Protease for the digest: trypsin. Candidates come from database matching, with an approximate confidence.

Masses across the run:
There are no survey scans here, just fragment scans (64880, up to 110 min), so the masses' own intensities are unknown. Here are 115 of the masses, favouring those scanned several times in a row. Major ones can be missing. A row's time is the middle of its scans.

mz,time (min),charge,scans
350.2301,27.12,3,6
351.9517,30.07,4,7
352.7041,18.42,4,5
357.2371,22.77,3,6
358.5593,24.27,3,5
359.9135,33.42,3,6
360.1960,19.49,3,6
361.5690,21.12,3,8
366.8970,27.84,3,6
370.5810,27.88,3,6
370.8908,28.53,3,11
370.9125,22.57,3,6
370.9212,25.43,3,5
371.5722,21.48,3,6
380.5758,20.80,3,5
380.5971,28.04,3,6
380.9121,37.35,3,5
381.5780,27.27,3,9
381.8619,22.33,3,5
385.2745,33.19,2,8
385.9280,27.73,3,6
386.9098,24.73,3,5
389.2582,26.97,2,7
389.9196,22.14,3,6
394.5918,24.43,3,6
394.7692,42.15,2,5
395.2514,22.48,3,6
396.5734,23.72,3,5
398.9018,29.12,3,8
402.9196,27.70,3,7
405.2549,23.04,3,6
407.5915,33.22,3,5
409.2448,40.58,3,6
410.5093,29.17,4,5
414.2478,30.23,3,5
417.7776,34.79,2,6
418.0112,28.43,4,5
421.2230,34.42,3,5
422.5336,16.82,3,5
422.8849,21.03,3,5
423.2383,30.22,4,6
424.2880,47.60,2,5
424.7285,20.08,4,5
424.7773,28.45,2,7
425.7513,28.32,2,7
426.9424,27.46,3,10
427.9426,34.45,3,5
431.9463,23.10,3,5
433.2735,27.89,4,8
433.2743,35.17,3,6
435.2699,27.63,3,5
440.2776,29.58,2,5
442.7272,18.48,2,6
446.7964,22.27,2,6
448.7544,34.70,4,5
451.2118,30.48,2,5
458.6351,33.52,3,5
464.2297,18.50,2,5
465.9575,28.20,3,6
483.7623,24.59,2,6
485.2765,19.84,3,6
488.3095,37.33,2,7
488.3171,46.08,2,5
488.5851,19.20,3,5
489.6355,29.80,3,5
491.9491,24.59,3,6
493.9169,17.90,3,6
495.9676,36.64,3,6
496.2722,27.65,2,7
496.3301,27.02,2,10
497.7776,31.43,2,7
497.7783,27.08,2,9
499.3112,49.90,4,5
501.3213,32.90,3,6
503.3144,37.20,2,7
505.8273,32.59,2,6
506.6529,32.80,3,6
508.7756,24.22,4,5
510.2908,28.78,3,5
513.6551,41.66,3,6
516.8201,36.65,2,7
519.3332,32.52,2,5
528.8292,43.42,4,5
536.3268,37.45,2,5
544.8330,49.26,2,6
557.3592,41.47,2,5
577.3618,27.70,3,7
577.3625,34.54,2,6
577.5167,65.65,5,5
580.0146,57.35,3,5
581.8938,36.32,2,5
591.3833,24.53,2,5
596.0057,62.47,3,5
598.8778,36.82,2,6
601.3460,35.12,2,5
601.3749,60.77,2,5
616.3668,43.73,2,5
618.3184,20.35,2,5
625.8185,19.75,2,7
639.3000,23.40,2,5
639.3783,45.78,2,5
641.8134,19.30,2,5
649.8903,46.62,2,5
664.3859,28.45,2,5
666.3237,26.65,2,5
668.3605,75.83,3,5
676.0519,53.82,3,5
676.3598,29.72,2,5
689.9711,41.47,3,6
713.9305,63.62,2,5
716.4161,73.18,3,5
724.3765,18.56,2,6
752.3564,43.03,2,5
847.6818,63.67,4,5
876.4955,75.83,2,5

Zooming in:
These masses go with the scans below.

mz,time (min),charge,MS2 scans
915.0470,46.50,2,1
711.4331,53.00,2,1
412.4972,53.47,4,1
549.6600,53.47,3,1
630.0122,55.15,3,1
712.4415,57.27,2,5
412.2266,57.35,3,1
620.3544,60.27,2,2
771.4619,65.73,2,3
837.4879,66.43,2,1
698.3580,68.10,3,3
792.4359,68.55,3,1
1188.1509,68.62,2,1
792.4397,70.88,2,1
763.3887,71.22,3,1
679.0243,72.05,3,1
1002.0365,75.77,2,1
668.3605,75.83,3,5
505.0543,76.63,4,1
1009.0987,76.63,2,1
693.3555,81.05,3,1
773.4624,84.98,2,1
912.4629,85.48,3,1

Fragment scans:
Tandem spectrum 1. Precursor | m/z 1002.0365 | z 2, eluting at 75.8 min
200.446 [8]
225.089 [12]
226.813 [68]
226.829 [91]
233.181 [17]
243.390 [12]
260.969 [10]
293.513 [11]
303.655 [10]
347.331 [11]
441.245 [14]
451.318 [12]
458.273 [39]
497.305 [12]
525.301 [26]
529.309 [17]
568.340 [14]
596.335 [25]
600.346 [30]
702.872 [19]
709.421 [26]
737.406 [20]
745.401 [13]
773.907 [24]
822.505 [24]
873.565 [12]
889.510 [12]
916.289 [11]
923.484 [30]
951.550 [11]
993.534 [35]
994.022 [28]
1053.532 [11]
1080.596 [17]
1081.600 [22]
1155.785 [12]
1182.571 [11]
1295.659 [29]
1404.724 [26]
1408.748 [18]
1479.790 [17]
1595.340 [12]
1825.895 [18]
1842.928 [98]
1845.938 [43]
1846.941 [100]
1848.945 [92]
Putative peptide: (+304.21)-GYALLEEWHAAPSVR
Confidence: near certain
Could also be: -
Assigned peaks: [(458.273, "y4"), (529.309, "y5"), (600.346, "y6"), (737.406, "y7"), (923.484, "y8"), (525.301, "b2"), (596.335, "b3"), (709.421, "b4"), (822.505, "b5"), (951.550, "b6"), (1080.596, "b7"), (441.245, "y4-NH3"), (497.305, "a2"), (568.340, "a3"), (1081.600, "b7 13C")]

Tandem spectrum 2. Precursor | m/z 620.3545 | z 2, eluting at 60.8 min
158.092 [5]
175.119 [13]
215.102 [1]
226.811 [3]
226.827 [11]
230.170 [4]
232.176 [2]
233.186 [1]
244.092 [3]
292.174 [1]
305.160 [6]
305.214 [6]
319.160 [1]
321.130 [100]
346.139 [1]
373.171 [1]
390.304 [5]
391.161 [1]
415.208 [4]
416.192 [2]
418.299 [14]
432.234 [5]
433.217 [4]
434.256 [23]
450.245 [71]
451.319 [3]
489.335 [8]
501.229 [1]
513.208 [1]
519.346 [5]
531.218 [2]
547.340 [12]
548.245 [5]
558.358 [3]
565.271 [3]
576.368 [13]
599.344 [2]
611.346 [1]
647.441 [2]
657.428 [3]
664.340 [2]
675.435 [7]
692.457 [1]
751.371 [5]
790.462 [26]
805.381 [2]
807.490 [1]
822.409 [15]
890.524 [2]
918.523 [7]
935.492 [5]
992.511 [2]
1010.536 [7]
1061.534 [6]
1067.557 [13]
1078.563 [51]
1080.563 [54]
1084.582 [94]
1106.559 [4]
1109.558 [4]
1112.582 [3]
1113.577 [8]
Putative peptide: (+304.21)-LASVDQFR
Confidence: near certain
Could also be: -
Assigned peaks: [(175.119, "y1"), (450.245, "y3"), (565.271, "y4"), (664.340, "y5"), (751.371, "y6"), (822.409, "y7"), (418.299, "b1"), (489.335, "b2"), (576.368, "b3"), (675.435, "b4"), (790.462, "b5"), (918.523, "b6"), (158.092, "y1-NH3"), (305.160, "y2-NH3"), (432.234, "y3-H2O"), (433.217, "y3-NH3"), (548.245, "y4-NH3"), (805.381, "y7-NH3"), (558.358, "b3-H2O"), (657.428, "b4-H2O"), (390.304, "a1"), (647.441, "a4"), (890.524, "a6"), (611.346, "precursor-H2O(2+)"), (373.171, "internal ASVD"), (391.161, "internal DQF"), (305.214, "intact tag")]

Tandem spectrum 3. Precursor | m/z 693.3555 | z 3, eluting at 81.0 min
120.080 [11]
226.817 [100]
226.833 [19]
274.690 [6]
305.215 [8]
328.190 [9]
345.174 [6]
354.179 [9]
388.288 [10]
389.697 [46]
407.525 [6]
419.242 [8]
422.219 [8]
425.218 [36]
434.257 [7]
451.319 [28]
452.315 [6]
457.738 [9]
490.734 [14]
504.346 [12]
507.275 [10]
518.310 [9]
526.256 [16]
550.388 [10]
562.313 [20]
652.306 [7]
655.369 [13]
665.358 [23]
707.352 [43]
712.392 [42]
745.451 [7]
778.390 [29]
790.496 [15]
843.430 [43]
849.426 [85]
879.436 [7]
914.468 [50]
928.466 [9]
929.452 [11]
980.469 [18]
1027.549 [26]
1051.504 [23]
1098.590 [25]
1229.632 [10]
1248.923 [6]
Putative peptide: (+304.21)-Q(+0.98)GTDAAMALAMGHVMLR
Confidence: very likely
Could also be: -
Assigned peaks: [(419.242, "y3"), (518.310, "y4"), (655.369, "y5"), (328.190, "y5(2+)"), (712.392, "y6"), (843.430, "y7"), (422.219, "y7(2+)"), (914.468, "y8"), (457.738, "y8(2+)"), (1027.549, "y9"), (1098.590, "y10"), (1229.632, "y11"), (434.257, "b1"), (707.352, "b4"), (778.390, "b5"), (849.426, "b6"), (980.469, "b7"), (1051.504, "b8"), (305.215, "intact tag")]

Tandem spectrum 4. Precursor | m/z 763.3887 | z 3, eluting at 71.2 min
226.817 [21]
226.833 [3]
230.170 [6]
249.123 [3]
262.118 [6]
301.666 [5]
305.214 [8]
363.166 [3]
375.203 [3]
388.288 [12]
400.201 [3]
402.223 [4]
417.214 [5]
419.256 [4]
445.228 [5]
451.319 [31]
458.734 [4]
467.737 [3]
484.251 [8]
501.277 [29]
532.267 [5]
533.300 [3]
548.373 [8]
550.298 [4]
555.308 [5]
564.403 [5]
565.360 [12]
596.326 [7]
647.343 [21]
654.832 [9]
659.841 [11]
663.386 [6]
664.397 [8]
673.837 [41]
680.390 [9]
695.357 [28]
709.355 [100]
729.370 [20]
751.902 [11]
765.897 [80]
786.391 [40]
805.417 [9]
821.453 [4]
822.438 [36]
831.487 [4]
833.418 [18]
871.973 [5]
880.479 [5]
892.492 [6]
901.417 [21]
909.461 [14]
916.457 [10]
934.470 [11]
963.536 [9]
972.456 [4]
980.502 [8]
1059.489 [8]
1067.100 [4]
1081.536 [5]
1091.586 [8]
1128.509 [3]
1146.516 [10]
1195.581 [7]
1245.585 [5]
Putative peptide: (+304.21)-NNNWTFNLANDDNK(+304.21)
Confidence: near certain
Could also be: -
Assigned peaks: [(451.319, "y1"), (565.360, "y2"), (680.390, "y3"), (909.461, "y5"), (980.502, "y6"), (419.256, "b1"), (533.300, "b2"), (647.343, "b3"), (833.418, "b4"), (934.470, "b5"), (1081.536, "b6"), (1195.581, "b7"), (916.457, "b5-H2O"), (305.214, "intact tag")]

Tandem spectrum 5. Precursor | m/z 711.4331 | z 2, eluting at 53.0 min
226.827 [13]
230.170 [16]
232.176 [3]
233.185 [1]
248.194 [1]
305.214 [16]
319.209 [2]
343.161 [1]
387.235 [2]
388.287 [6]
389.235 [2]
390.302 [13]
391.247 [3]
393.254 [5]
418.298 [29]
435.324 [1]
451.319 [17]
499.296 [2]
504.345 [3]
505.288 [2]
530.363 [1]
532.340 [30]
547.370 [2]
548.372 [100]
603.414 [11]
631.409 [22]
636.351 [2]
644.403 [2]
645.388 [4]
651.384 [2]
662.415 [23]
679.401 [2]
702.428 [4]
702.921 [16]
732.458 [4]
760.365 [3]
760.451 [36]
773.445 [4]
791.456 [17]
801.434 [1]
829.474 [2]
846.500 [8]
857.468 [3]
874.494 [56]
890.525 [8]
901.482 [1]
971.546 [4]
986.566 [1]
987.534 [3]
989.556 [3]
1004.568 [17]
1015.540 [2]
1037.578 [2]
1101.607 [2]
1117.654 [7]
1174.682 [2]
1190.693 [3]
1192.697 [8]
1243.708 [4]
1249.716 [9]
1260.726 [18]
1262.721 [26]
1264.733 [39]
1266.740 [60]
Putative peptide: (+304.21)-LNVENPK(+304.21)
Confidence: near certain
Could also be: -
Assigned peaks: [(451.319, "y1"), (548.372, "y2"), (662.415, "y3"), (791.456, "y4"), (890.525, "y5"), (1004.568, "y6"), (418.298, "b1"), (532.340, "b2"), (631.409, "b3"), (760.451, "b4"), (874.494, "b5"), (971.546, "b6"), (530.363, "y2-H2O"), (644.403, "y3-H2O"), (645.388, "y3-NH3"), (773.445, "y4-H2O"), (986.566, "y6-H2O"), (987.534, "y6-NH3"), (857.468, "b5-NH3"), (390.302, "a1"), (504.345, "a2"), (603.414, "a3"), (732.458, "a4"), (846.500, "a5"), (702.428, "precursor-H2O(2+)"), (702.921, "precursor-NH3(2+)"), (343.161, "internal NVE"), (305.214, "intact tag")]

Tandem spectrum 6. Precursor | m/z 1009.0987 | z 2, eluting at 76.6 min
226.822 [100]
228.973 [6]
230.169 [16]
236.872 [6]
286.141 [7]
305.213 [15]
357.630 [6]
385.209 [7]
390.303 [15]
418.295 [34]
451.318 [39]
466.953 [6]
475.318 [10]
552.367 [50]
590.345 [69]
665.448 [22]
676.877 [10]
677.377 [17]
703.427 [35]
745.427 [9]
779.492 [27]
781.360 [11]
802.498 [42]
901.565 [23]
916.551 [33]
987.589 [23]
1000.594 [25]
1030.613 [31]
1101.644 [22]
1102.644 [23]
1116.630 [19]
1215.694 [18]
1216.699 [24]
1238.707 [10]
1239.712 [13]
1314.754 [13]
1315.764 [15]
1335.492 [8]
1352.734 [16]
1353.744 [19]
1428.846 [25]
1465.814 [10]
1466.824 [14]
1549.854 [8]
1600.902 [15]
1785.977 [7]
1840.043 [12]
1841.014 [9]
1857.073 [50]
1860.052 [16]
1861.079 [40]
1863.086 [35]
Putative peptide: (+304.21)-LGDIVVEAHNITK(+304.21)
Confidence: near certain
Could also be: -
Assigned peaks: [(451.318, "y1"), (552.367, "y2"), (665.448, "y3"), (779.492, "y4"), (916.551, "y5"), (987.589, "y6"), (1116.630, "y7"), (1215.694, "y8"), (1314.754, "y9"), (418.295, "b1"), (475.318, "b2"), (590.345, "b3"), (703.427, "b4"), (802.498, "b5"), (901.565, "b6"), (1030.613, "b7"), (1101.644, "b8"), (1238.707, "b9"), (1352.734, "b10"), (676.877, "b10(2+)"), (1465.814, "b11"), (1549.854, "b12-NH3"), (390.303, "a1"), (1000.594, "precursor-NH3(2+)"), (286.141, "internal GDI"), (385.209, "internal GDIV"), (305.213, "intact tag"), (1102.644, "b8 13C"), (1216.699, "y8 13C"), (1239.712, "b9 13C"), (1315.764, "y9 13C"), (1353.744, "b10 13C"), (1466.824, "b11 13C")]

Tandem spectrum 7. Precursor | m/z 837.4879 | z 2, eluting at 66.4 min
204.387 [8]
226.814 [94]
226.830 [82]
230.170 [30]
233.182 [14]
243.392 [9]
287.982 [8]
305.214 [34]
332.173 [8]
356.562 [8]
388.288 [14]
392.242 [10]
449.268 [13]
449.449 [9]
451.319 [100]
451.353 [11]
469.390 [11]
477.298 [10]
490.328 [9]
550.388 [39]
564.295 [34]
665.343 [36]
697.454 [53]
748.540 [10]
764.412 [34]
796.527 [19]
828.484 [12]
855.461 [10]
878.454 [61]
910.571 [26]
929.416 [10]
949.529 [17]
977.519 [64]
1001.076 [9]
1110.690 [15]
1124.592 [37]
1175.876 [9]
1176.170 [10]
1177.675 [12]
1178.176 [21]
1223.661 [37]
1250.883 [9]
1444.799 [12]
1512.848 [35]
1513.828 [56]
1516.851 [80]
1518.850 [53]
Putative peptide: (+304.21)-SGDTVNVFVK(+304.21)
Confidence: near certain
Could also be: -
Assigned peaks: [(451.319, "y1"), (550.388, "y2"), (697.454, "y3"), (796.527, "y4"), (910.571, "y5"), (1110.690, "y7"), (392.242, "b1"), (449.268, "b2"), (564.295, "b3"), (665.343, "b4"), (764.412, "b5"), (878.454, "b6"), (977.519, "b7"), (1124.592, "b8"), (1223.661, "b9"), (949.529, "a7"), (828.484, "precursor-H2O(2+)"), (305.214, "intact tag")]

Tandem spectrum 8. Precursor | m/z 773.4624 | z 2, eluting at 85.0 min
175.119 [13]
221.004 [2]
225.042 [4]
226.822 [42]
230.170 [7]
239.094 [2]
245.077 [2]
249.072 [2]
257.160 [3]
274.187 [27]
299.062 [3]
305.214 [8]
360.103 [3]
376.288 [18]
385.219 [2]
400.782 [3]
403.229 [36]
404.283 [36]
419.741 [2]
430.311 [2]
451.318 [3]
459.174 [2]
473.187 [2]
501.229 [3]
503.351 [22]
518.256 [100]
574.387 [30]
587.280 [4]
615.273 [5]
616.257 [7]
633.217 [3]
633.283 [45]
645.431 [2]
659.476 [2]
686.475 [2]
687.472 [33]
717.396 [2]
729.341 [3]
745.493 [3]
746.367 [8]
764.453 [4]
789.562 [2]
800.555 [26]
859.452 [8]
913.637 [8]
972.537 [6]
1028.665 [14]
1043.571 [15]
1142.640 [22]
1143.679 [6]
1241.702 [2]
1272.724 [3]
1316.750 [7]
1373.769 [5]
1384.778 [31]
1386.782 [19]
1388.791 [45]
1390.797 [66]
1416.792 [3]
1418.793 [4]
Putative peptide: (+304.21)-VVAILLN(+0.98)DEVR
Confidence: near certain
Could also be: -
Assigned peaks: [(175.119, "y1"), (274.187, "y2"), (403.229, "y3"), (518.256, "y4"), (633.283, "y5"), (746.367, "y6"), (859.452, "y7"), (972.537, "y8"), (1043.571, "y9"), (1142.640, "y10"), (404.283, "b1"), (503.351, "b2"), (574.387, "b3"), (687.472, "b4"), (800.555, "b5"), (913.637, "b6"), (1028.665, "b7"), (1272.724, "b9"), (257.160, "y2-NH3"), (385.219, "y3-H2O"), (501.229, "y4-NH3"), (615.273, "y5-H2O"), (616.257, "y5-NH3"), (729.341, "y6-NH3"), (376.288, "a1"), (659.476, "a4"), (764.453, "precursor-H2O(2+)"), (245.077, "internal DE"), (360.103, "internal N(+0.98)DE"), (459.174, "internal N(+0.98)DEV"), (473.187, "internal LN(+0.98)DE"), (305.214, "intact tag")]

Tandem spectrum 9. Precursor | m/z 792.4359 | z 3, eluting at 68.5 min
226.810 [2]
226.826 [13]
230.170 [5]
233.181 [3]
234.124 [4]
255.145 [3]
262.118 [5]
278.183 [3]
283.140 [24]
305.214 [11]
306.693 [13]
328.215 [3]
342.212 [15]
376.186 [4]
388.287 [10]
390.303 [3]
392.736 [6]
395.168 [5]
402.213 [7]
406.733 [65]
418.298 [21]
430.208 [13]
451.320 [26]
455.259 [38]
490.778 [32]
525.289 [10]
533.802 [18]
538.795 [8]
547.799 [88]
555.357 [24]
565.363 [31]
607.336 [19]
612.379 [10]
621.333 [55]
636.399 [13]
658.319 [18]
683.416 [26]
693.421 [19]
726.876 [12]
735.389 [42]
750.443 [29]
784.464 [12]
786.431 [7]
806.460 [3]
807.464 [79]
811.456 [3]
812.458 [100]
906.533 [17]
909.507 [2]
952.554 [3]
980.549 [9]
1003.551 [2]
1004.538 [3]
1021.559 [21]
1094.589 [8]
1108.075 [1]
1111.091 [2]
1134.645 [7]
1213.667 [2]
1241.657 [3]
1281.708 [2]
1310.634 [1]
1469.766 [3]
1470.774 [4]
Putative peptide: (+304.21)-LHGAEPANFLDVGGGANK(+304.21)
Confidence: near certain
Could also be: -
Assigned peaks: [(451.320, "y1"), (565.363, "y2"), (636.399, "y3"), (693.421, "y4"), (750.443, "y5"), (807.464, "y6"), (906.533, "y7"), (1021.559, "y8"), (1134.645, "y9"), (1281.708, "y10"), (418.298, "b1"), (555.357, "b2"), (278.183, "b2(2+)"), (612.379, "b3"), (306.693, "b3(2+)"), (683.416, "b4"), (342.212, "b4(2+)"), (812.458, "b5"), (406.733, "b5(2+)"), (909.507, "b6"), (455.259, "b6(2+)"), (980.549, "b7"), (490.778, "b7(2+)"), (1094.589, "b8"), (547.799, "b8(2+)"), (1241.657, "b9"), (621.333, "b9(2+)"), (1469.766, "b11"), (735.389, "b11(2+)"), (1003.551, "y8-H2O"), (1004.538, "y8-NH3"), (538.795, "b8-H2O(2+)"), (726.876, "b11-NH3(2+)"), (390.303, "a1"), (784.464, "a5"), (952.554, "a7"), (1213.667, "a9"), (786.431, "precursor-H2O(3+)"), (234.124, "internal NF-CO"), (262.118, "internal NF"), (283.140, "internal PAN"), (376.186, "internal FLD"), (395.168, "internal HGAE"), (430.208, "internal PANF"), (658.319, "internal PANFLD"), (305.214, "intact tag"), (1470.774, "b11 13C")]

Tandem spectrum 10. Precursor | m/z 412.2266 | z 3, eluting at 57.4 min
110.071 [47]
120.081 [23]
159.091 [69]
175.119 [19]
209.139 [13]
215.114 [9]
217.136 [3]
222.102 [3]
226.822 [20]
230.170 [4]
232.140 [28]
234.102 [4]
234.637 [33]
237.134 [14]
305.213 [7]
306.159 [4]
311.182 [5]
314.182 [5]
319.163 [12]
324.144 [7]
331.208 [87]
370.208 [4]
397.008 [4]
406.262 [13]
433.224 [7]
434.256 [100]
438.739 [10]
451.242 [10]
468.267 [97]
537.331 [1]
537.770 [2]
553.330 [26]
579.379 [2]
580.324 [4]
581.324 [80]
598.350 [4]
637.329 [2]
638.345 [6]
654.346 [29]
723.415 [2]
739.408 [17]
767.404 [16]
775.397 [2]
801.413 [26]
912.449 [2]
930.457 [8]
Putative peptide: (+304.21)-EFWHVGR
Confidence: near certain
Could also be: -
Assigned peaks: [(175.119, "y1"), (232.140, "y2"), (331.208, "y3"), (468.267, "y4"), (234.637, "y4(2+)"), (654.346, "y5"), (801.413, "y6"), (434.256, "b1"), (581.324, "b2"), (767.404, "b3"), (215.114, "y2-NH3"), (314.182, "y3-NH3"), (451.242, "y4-NH3"), (319.163, "y5-NH3(2+)"), (406.262, "a1"), (553.330, "a2"), (739.408, "a3"), (209.139, "internal HV-CO"), (237.134, "internal HV"), (324.144, "internal WH"), (110.071, "immonium H"), (120.081, "immonium F"), (159.091, "immonium W"), (305.213, "intact tag")]

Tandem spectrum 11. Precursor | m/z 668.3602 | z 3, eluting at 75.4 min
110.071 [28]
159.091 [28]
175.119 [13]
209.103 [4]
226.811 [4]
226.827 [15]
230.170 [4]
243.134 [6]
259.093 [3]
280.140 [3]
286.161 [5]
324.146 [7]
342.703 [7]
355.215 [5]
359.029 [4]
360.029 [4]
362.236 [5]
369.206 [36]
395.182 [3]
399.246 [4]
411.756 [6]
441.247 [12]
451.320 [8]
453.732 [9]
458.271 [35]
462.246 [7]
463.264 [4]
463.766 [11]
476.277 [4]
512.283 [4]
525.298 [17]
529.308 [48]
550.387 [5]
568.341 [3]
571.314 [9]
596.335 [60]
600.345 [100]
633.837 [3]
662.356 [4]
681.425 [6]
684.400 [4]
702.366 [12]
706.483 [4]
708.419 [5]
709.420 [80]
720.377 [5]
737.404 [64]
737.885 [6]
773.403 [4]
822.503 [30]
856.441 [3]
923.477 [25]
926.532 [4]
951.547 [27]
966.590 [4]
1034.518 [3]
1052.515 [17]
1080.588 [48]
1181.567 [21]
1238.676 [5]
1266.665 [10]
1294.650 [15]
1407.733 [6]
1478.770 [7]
Same neutral mass as scan 1, in a different charge state and at about the same time. The peaks in common include scan 1's b5, b6, b7, y4, y5, y6, y7 and y8.
Putative peptide: (+304.21)-GYALLEEWHAAPSVR
Confidence: near certain
Could also be: -
Assigned peaks: [(175.119, "y1"), (458.271, "y4"), (529.308, "y5"), (600.345, "y6"), (737.404, "y7"), (369.206, "y7(2+)"), (923.477, "y8"), (462.246, "y8(2+)"), (1181.567, "y10"), (1294.650, "y11"), (1407.733, "y12"), (1478.770, "y13"), (362.236, "b1"), (525.298, "b2"), (596.335, "b3"), (709.420, "b4"), (822.503, "b5"), (951.547, "b6"), (1080.588, "b7"), (1266.665, "b8"), (702.366, "b9(2+)"), (737.885, "b10(2+)"), (773.403, "b11(2+)"), (441.247, "y4-NH3"), (512.283, "y5-NH3"), (720.377, "y7-NH3"), (453.732, "y8-NH3(2+)"), (1034.518, "y9-H2O"), (856.441, "b13-H2O(2+)"), (568.341, "a3"), (681.425, "a4"), (1238.676, "a8"), (662.356, "precursor-H2O(3+)"), (209.103, "internal HA"), (243.134, "internal LE"), (259.093, "internal EE"), (280.140, "internal HAA"), (324.146, "internal WH"), (395.182, "internal WHA"), (110.071, "immonium H"), (159.091, "immonium W")]

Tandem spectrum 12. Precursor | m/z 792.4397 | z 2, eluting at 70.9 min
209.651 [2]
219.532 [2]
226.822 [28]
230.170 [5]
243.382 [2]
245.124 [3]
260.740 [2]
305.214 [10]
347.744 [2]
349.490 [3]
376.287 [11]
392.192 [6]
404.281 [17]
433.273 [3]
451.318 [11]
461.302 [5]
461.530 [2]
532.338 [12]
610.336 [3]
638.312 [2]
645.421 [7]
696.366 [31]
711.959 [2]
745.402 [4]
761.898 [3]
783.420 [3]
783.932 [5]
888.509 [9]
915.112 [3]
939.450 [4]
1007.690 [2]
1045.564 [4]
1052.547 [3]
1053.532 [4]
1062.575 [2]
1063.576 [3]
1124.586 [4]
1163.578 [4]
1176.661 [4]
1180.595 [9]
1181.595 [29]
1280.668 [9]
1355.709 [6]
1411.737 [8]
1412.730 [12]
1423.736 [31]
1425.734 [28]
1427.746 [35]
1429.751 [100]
Putative peptide: (+304.21)-VGALQDSSLFSR
Confidence: near certain
Could also be: -
Assigned peaks: [(696.366, "y6"), (939.450, "y8"), (1052.547, "y9"), (1180.595, "y11"), (404.281, "b1"), (461.302, "b2"), (532.338, "b3"), (645.421, "b4"), (888.509, "b6"), (1062.575, "b8"), (245.124, "y2-NH3"), (392.192, "y3-NH3"), (1163.578, "y11-NH3"), (376.287, "a1"), (783.932, "precursor-NH3(2+)"), (305.214, "intact tag"), (1063.576, "b8 13C")]

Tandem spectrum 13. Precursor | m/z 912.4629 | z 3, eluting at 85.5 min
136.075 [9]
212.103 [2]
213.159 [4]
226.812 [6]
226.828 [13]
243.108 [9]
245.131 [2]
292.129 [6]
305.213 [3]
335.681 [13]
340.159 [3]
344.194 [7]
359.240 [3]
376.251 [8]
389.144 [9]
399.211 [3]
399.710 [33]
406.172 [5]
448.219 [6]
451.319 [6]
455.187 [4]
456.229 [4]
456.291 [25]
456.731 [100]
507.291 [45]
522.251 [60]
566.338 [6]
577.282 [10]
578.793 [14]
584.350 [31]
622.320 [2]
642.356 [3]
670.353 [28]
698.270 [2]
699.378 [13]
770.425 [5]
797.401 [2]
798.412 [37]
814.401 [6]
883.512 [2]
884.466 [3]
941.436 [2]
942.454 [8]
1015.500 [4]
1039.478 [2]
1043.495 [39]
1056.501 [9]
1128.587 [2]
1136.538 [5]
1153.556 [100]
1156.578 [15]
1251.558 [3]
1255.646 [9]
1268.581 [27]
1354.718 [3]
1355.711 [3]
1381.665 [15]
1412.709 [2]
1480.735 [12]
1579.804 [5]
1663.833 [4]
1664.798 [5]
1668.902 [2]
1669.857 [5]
Putative peptide: (+304.21)-AMYQNMLVVIDPNQDDQPALR
Confidence: near certain
Could also be: -
Assigned peaks: [(359.240, "y3"), (456.291, "y4"), (584.350, "y5"), (699.378, "y6"), (814.401, "y7"), (942.454, "y8"), (1056.501, "y9"), (1153.556, "y10"), (577.282, "y10(2+)"), (1268.581, "y11"), (1381.665, "y12"), (1480.735, "y13"), (1579.804, "y14"), (376.251, "b1"), (507.291, "b2"), (670.353, "b3"), (798.412, "b4"), (1043.495, "b6"), (1156.578, "b7"), (1255.646, "b8"), (1354.718, "b9"), (1039.478, "y9-NH3"), (1136.538, "y10-NH3"), (1251.558, "y11-NH3"), (642.356, "a3"), (1015.500, "a6"), (1128.587, "a7"), (212.103, "internal PN"), (213.159, "internal LV"), (243.108, "internal QN"), (245.131, "internal ML"), (292.129, "internal YQ"), (340.159, "internal PNQ"), (406.172, "internal YQN"), (455.187, "internal DPNQ"), (698.270, "internal PNQDDQ"), (136.075, "immonium Y"), (305.213, "intact tag"), (1355.711, "b9 13C")]

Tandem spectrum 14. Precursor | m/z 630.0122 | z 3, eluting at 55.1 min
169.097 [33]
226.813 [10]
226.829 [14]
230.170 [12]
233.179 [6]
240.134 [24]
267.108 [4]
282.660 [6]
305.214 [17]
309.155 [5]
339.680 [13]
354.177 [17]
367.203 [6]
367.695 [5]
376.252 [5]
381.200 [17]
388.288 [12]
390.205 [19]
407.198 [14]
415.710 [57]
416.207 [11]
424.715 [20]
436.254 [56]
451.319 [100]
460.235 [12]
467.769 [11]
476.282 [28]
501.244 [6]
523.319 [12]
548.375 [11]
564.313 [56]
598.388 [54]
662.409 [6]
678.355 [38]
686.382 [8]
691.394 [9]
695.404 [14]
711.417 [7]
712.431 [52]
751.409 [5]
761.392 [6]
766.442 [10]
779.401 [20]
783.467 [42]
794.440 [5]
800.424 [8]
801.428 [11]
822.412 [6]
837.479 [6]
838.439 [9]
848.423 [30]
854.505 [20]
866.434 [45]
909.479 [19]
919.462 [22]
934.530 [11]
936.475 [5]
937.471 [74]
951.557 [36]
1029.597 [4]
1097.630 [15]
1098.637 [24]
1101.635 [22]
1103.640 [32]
Putative peptide: (+304.21)-MQNTSAPAANFK(+304.21)
Confidence: near certain
Could also be: -
Assigned peaks: [(451.319, "y1"), (598.388, "y2"), (712.431, "y3"), (783.467, "y4"), (854.505, "y5"), (951.557, "y6"), (476.282, "y6(2+)"), (436.254, "b1"), (564.313, "b2"), (678.355, "b3"), (779.401, "b4"), (866.434, "b5"), (937.471, "b6"), (695.404, "y3-NH3"), (766.442, "y4-NH3"), (837.479, "y5-NH3"), (934.530, "y6-NH3"), (467.769, "y6-NH3(2+)"), (761.392, "b4-H2O"), (848.423, "b5-H2O"), (919.462, "b6-H2O"), (751.409, "a4"), (838.439, "a5"), (909.479, "a6"), (169.097, "internal AP"), (240.134, "internal APA"), (354.177, "internal PAAN"), (501.244, "internal PAANF"), (305.214, "intact tag")]

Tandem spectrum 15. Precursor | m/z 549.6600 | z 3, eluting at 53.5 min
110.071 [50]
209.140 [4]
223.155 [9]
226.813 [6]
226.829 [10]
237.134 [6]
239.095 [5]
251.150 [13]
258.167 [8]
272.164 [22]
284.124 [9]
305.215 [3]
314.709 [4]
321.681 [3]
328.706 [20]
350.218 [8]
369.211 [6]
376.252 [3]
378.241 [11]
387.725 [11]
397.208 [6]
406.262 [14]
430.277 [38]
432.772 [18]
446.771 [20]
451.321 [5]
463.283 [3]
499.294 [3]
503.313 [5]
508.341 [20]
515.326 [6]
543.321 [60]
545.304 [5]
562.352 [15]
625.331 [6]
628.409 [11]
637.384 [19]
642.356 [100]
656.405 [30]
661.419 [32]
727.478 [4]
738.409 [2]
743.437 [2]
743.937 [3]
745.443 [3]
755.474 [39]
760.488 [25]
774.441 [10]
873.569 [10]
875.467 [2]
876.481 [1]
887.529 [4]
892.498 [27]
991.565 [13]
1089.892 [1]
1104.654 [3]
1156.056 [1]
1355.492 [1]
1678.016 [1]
Putative peptide: (+304.21)-THIVHLPDAIAR
Confidence: near certain
Could also be: -
Assigned peaks: [(430.277, "y4"), (545.304, "y5"), (642.356, "y6"), (321.681, "y6(2+)"), (892.498, "y8"), (991.565, "y9"), (1104.654, "y10"), (406.262, "b1"), (543.321, "b2"), (272.164, "b2(2+)"), (656.405, "b3"), (328.706, "b3(2+)"), (755.474, "b4"), (378.241, "b4(2+)"), (446.771, "b5(2+)"), (503.313, "b6(2+)"), (625.331, "y6-NH3"), (738.409, "y7-NH3"), (875.467, "y8-NH3"), (515.326, "a2"), (628.409, "a3"), (727.478, "a4"), (209.140, "internal VH-CO"), (223.155, "internal HI-CO"), (237.134, "internal VH"), (251.150, "internal HI"), (284.124, "internal PDA"), (350.218, "internal HIV"), (397.208, "internal LPDA"), (110.071, "immonium H"), (305.215, "intact tag")]
Likely co-fragmented peptide: (+304.21)-ASVVVLHEGK(+304.21), charge 3, m/z 549.67; its peaks: y1 451.321, b2 463.283, y2 508.341, b3 562.352, y3 637.384, b4 661.419, b5 760.488, y4 774.441, b6 873.569, y5 887.529

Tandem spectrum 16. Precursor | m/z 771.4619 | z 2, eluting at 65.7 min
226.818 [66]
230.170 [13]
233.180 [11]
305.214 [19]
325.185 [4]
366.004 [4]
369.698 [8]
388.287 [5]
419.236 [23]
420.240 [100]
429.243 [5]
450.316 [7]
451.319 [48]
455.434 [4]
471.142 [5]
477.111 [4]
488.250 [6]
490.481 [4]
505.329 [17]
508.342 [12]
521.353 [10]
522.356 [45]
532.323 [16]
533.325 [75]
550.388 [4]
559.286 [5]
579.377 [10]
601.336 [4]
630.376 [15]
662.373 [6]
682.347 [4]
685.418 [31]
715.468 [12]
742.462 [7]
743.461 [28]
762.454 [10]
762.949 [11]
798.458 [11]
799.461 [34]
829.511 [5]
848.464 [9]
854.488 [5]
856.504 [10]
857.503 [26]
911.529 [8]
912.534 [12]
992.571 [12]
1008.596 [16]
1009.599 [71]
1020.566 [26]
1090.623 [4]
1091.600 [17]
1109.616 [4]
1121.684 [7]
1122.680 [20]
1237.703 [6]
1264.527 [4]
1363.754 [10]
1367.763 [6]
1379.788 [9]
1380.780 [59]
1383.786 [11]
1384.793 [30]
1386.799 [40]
Putative peptide: (+304.21)-DLPINYAK(+304.21)
Confidence: likely
Could also be: (+304.21)-DIPINYAK(+304.21) [long shot]
The sequence fits with Ile and with Leu.
Assigned peaks (top candidate): [(451.319, "y1"), (522.356, "y2"), (685.418, "y3"), (799.461, "y4"), (1009.599, "y6"), (1122.680, "y7"), (420.240, "b1"), (533.325, "b2"), (630.376, "b3"), (743.461, "b4"), (857.503, "b5"), (1020.566, "b6"), (1091.600, "b7"), (992.571, "y6-NH3"), (505.329, "a2"), (715.468, "a4"), (829.511, "a5"), (762.454, "precursor-H2O(2+)"), (762.949, "precursor-NH3(2+)"), (325.185, "internal PIN"), (488.250, "internal PINY"), (559.286, "internal PINYA"), (305.214, "intact tag")]

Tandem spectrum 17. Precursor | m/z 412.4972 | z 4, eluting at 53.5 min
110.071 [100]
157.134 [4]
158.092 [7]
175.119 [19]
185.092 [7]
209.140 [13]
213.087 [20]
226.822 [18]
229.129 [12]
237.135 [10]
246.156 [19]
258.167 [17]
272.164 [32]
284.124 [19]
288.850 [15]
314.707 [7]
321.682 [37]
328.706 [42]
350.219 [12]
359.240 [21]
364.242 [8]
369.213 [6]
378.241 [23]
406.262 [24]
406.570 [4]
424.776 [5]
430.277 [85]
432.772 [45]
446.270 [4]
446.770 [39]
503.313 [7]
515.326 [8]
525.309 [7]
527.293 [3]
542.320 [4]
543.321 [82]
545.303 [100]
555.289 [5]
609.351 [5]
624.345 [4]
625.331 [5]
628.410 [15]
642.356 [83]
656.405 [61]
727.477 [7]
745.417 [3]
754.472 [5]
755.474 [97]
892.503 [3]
Same neutral mass as scan 15, in a different charge state and at about the same time. Recurring here: scan 15's b4(2+), b5(2+), b6(2+), y4, y5, y6, y6(2+) and y8.
Putative peptide: (+304.21)-THIVHLPDAIAR
Confidence: near certain
Could also be: -
Assigned peaks: [(175.119, "y1"), (246.156, "y2"), (359.240, "y3"), (430.277, "y4"), (545.303, "y5"), (642.356, "y6"), (321.682, "y6(2+)"), (892.503, "y8"), (406.262, "b1"), (543.321, "b2"), (272.164, "b2(2+)"), (656.405, "b3"), (328.706, "b3(2+)"), (755.474, "b4"), (378.241, "b4(2+)"), (446.770, "b5(2+)"), (503.313, "b6(2+)"), (609.351, "b8(2+)"), (406.570, "b8(3+)"), (158.092, "y1-NH3"), (229.129, "y2-NH3"), (527.293, "y5-H2O"), (624.345, "y6-H2O"), (625.331, "y6-NH3"), (525.309, "b2-H2O"), (515.326, "a2"), (628.410, "a3"), (727.477, "a4"), (185.092, "internal PD-CO"), (209.140, "internal VH-CO"), (213.087, "internal PD"), (237.135, "internal VH"), (284.124, "internal PDA"), (350.219, "internal HIV"), (110.071, "immonium H")]

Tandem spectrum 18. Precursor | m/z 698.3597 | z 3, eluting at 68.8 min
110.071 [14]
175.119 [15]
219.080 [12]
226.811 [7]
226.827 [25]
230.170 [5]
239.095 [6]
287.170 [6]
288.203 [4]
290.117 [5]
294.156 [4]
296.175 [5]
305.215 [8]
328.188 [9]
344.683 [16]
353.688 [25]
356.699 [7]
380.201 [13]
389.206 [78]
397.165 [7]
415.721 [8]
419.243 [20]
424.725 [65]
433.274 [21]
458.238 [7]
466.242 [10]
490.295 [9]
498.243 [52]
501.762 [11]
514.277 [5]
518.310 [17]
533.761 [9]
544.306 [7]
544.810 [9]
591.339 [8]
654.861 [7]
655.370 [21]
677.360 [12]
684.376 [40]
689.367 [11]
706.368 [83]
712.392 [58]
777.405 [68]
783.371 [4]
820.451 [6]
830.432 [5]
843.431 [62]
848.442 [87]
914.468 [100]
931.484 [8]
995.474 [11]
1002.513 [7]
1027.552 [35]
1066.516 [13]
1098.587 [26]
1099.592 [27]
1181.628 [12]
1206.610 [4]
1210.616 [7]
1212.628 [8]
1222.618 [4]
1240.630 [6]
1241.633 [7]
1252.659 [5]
Relative to scan 3, this peptide measures about 15.01 Da heavier. Shared peaks include scan 3's y4, y5, y5(2+), y6, y7, y8, y9 and y10. Shifted by that mass: scan 3's b7 to 995.474, b8 to 1066.516.
Putative peptide: (+304.21)-QGTDAAM(+15.99)ALAMGHVMLR
Confidence: near certain
Could also be: -
Assigned peaks: [(175.119, "y1"), (288.203, "y2"), (419.243, "y3"), (518.310, "y4"), (655.370, "y5"), (328.188, "y5(2+)"), (712.392, "y6"), (356.699, "y6(2+)"), (843.431, "y7"), (914.468, "y8"), (1027.552, "y9"), (514.277, "y9(2+)"), (1098.587, "y10"), (433.274, "b1"), (490.295, "b2"), (591.339, "b3"), (706.368, "b4"), (777.405, "b5"), (848.442, "b6"), (995.474, "b7"), (1066.516, "b8"), (1181.628, "y11-CH4SO"), (1252.659, "y12-CH4SO"), (830.432, "b6-H2O"), (931.484, "b7-CH4SO"), (1002.513, "b8-CH4SO"), (820.451, "a6"), (219.080, "internal AM(+15.99)"), (290.117, "internal AAM(+15.99)"), (294.156, "internal GHV"), (397.165, "internal AMGH"), (110.071, "immonium H"), (305.215, "intact tag"), (1099.592, "y10 13C")]

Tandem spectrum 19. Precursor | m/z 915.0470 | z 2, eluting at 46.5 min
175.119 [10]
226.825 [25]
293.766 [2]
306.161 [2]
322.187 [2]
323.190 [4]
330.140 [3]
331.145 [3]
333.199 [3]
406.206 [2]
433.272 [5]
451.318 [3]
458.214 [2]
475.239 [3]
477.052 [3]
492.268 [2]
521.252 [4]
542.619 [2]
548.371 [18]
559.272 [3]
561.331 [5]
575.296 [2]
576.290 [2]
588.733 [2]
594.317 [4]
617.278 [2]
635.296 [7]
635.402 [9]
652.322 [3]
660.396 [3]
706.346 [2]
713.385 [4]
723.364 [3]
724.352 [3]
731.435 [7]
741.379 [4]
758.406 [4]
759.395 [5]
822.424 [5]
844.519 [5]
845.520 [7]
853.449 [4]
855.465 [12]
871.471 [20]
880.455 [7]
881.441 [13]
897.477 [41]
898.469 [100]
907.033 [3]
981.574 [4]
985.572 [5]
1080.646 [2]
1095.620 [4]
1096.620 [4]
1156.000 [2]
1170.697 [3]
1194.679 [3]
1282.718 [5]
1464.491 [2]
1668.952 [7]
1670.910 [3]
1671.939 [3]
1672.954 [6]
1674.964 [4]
Putative peptide: (+304.21)-QQVALHNVSPK(+304.21)
Confidence: toss-up
Could also be: (+304.21)-QQVAIHNVSPK(+304.21) [toss-up]
The sequence fits with Ile and with Leu.
Assigned peaks (top candidate): [(451.318, "y1"), (548.371, "y2"), (635.402, "y3"), (985.572, "y6"), (433.272, "b1"), (561.331, "b2"), (660.396, "b3"), (731.435, "b4"), (844.519, "b5"), (981.574, "b6"), (1095.620, "b7"), (1194.679, "b8"), (1080.646, "y7-H2O"), (1096.620, "b7 13C")]

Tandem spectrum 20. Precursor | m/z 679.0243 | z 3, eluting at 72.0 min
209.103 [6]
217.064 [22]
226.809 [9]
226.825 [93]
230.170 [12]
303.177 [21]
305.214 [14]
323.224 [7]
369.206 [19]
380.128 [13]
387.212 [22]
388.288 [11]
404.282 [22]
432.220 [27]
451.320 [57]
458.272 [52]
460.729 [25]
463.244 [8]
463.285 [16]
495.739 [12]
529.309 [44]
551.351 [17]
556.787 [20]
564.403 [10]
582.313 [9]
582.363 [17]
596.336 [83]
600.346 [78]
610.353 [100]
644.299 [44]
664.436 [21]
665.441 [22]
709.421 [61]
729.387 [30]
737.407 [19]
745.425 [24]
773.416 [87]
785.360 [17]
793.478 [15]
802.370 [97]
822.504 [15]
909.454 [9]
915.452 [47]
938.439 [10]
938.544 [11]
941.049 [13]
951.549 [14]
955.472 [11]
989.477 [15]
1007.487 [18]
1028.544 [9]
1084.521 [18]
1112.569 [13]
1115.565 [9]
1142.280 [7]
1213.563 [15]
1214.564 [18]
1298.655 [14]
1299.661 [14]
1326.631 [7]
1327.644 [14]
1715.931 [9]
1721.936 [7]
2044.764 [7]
Relative to scan 11, this peptide measures about 31.99 Da heavier. The peaks in common include scan 11's b4, b5, b6, y4, y5, y6, y7 and y7(2+). Moved by the same mass: that scan's b8 to 1298.655, y8 to 955.472, y10 to 1213.563, y11 to 1326.631.
Putative peptide: (+304.21)-GYALLEEW(+31.99)HAAPSVR
Confidence: very likely
Could also be: -
Assigned peaks: [(458.272, "y4"), (529.309, "y5"), (600.346, "y6"), (737.407, "y7"), (369.206, "y7(2+)"), (955.472, "y8"), (1084.521, "y9"), (1213.563, "y10"), (1326.631, "y11"), (596.336, "b3"), (709.421, "b4"), (822.504, "b5"), (951.549, "b6"), (1298.655, "b8"), (938.439, "y8-NH3"), (305.214, "intact tag"), (1214.564, "y10 13C"), (1299.661, "b8 13C")]

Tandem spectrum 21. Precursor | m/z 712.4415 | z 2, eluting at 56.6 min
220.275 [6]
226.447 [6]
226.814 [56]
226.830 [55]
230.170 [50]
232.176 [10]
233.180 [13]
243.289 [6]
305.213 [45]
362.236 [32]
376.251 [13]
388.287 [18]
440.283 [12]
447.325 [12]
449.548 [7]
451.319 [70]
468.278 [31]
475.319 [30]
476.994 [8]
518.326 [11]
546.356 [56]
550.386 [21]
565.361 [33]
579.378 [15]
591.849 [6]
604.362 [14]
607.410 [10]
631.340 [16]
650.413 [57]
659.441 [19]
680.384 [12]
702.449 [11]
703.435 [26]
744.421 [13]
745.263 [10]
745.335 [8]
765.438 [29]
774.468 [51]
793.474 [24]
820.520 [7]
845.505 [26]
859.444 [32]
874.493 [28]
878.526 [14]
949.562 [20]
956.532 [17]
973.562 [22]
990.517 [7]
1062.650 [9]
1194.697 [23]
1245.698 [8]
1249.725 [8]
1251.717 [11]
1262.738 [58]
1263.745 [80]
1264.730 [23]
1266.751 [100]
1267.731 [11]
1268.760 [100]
Putative peptide: (+304.21)-GIALDAQK(+304.21)
Confidence: near certain
Could also be: -
Assigned peaks: [(451.319, "y1"), (579.378, "y2"), (650.413, "y3"), (765.438, "y4"), (878.526, "y5"), (949.562, "y6"), (1062.650, "y7"), (362.236, "b1"), (475.319, "b2"), (546.356, "b3"), (659.441, "b4"), (774.468, "b5"), (845.505, "b6"), (973.562, "b7"), (956.532, "b7-NH3"), (447.325, "a2"), (703.435, "precursor-H2O(2+)"), (305.213, "intact tag")]
Likely co-fragmented peptide: (+304.21)-AIDVNGVK(+304.21), charge 2, m/z 712.44; its peaks: y2 550.386, b3 604.362, y3 607.410, y5 820.520, b6 874.493

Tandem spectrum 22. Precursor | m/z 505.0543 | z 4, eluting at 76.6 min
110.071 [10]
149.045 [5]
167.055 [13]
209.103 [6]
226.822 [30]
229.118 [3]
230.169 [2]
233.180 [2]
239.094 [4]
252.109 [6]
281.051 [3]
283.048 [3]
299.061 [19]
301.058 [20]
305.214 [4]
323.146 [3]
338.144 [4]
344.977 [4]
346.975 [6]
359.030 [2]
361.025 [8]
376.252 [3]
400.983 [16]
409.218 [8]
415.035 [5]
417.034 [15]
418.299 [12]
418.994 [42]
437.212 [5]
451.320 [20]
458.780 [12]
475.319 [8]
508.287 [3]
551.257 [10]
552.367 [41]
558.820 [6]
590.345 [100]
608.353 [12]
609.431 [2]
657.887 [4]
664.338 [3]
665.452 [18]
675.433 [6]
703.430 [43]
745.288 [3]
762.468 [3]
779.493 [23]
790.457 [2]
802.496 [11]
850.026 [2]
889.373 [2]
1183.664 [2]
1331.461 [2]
The same neutral mass as scan 6, at another charge and at about the same time. The peaks in common include that scan's b2, b3, b4, b5, y1, y2, y3 and y4.
Putative peptide: (+304.21)-LGDIVVEAHNITK(+304.21)
Confidence: near certain
Could also be: -
Assigned peaks: [(451.320, "y1"), (552.367, "y2"), (665.452, "y3"), (779.493, "y4"), (458.780, "y5(2+)"), (558.820, "y7(2+)"), (608.353, "y8(2+)"), (657.887, "y9(2+)"), (418.299, "b1"), (475.319, "b2"), (590.345, "b3"), (703.430, "b4"), (802.496, "b5"), (762.468, "y4-NH3"), (675.433, "a4"), (209.103, "internal AH"), (229.118, "internal DI"), (252.109, "internal HN"), (323.146, "internal AHN"), (338.144, "internal EAH"), (437.212, "internal VEAH"), (110.071, "immonium H"), (305.214, "intact tag")]

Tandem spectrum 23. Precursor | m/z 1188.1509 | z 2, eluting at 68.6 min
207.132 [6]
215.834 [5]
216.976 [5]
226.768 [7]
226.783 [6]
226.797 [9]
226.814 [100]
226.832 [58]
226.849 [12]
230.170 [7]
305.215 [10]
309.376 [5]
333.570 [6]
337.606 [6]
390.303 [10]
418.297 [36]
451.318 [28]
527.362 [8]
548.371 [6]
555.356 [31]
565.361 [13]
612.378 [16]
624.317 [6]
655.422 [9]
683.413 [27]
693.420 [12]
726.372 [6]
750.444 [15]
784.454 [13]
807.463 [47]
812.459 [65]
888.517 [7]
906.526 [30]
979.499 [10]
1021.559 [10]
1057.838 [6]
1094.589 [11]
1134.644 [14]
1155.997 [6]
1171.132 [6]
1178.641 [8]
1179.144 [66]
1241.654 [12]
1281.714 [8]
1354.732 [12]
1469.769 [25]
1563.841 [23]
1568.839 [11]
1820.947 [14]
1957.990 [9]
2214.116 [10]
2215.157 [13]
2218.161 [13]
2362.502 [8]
Same neutral mass as scan 9, in a different charge state and at about the same time. The peaks in common include scan 9's y2, y4, y5, y6, y7, y8, y9 and y10.
Putative peptide: (+304.21)-LHGAEPANFLDVGGGANK(+304.21)
Confidence: near certain
Could also be: -
Assigned peaks: [(451.318, "y1"), (565.361, "y2"), (693.420, "y4"), (750.444, "y5"), (807.463, "y6"), (906.526, "y7"), (1021.559, "y8"), (1134.644, "y9"), (1281.714, "y10"), (1563.841, "y13"), (1820.947, "y16"), (1957.990, "y17"), (979.499, "y17(2+)"), (418.297, "b1"), (555.356, "b2"), (612.378, "b3"), (683.413, "b4"), (812.459, "b5"), (1094.589, "b8"), (1241.654, "b9"), (1354.732, "b10"), (1469.769, "b11"), (1568.839, "b12"), (726.372, "b11-H2O(2+)"), (390.303, "a1"), (527.362, "a2"), (655.422, "a4"), (1179.144, "precursor-H2O(2+)"), (305.215, "intact tag")]

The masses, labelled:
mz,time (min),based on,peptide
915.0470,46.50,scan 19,(+304.21)-QQVALHNVSPK(+304.21) (I or L uncertain)
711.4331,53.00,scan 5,(+304.21)-LNVENPK(+304.21)
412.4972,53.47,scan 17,(+304.21)-THIVHLPDAIAR
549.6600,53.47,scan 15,(+304.21)-THIVHLPDAIAR
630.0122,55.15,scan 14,(+304.21)-MQNTSAPAANFK(+304.21)
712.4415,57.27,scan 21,(+304.21)-GIALDAQK(+304.21)
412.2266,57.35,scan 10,(+304.21)-EFWHVGR
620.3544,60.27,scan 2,(+304.21)-LASVDQFR
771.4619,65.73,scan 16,(+304.21)-DLPINYAK(+304.21) (I or L uncertain)
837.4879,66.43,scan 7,(+304.21)-SGDTVNVFVK(+304.21)
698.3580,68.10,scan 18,(+304.21)-QGTDAAM(+15.99)ALAMGHVMLR
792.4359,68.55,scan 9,(+304.21)-LHGAEPANFLDVGGGANK(+304.21)
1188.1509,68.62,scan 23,(+304.21)-LHGAEPANFLDVGGGANK(+304.21)
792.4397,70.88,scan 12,(+304.21)-VGALQDSSLFSR
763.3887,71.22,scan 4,(+304.21)-NNNWTFNLANDDNK(+304.21)
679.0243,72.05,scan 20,(+304.21)-GYALLEEW(+31.99)HAAPSVR
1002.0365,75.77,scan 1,(+304.21)-GYALLEEWHAAPSVR
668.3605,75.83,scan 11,(+304.21)-GYALLEEWHAAPSVR
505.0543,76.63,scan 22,(+304.21)-LGDIVVEAHNITK(+304.21)
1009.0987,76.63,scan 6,(+304.21)-LGDIVVEAHNITK(+304.21)
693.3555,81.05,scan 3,(+304.21)-Q(+0.98)GTDAAMALAMGHVMLR
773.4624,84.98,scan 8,(+304.21)-VVAILLN(+0.98)DEVR
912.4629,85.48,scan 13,(+304.21)-AMYQNMLVVIDPNQDDQPALR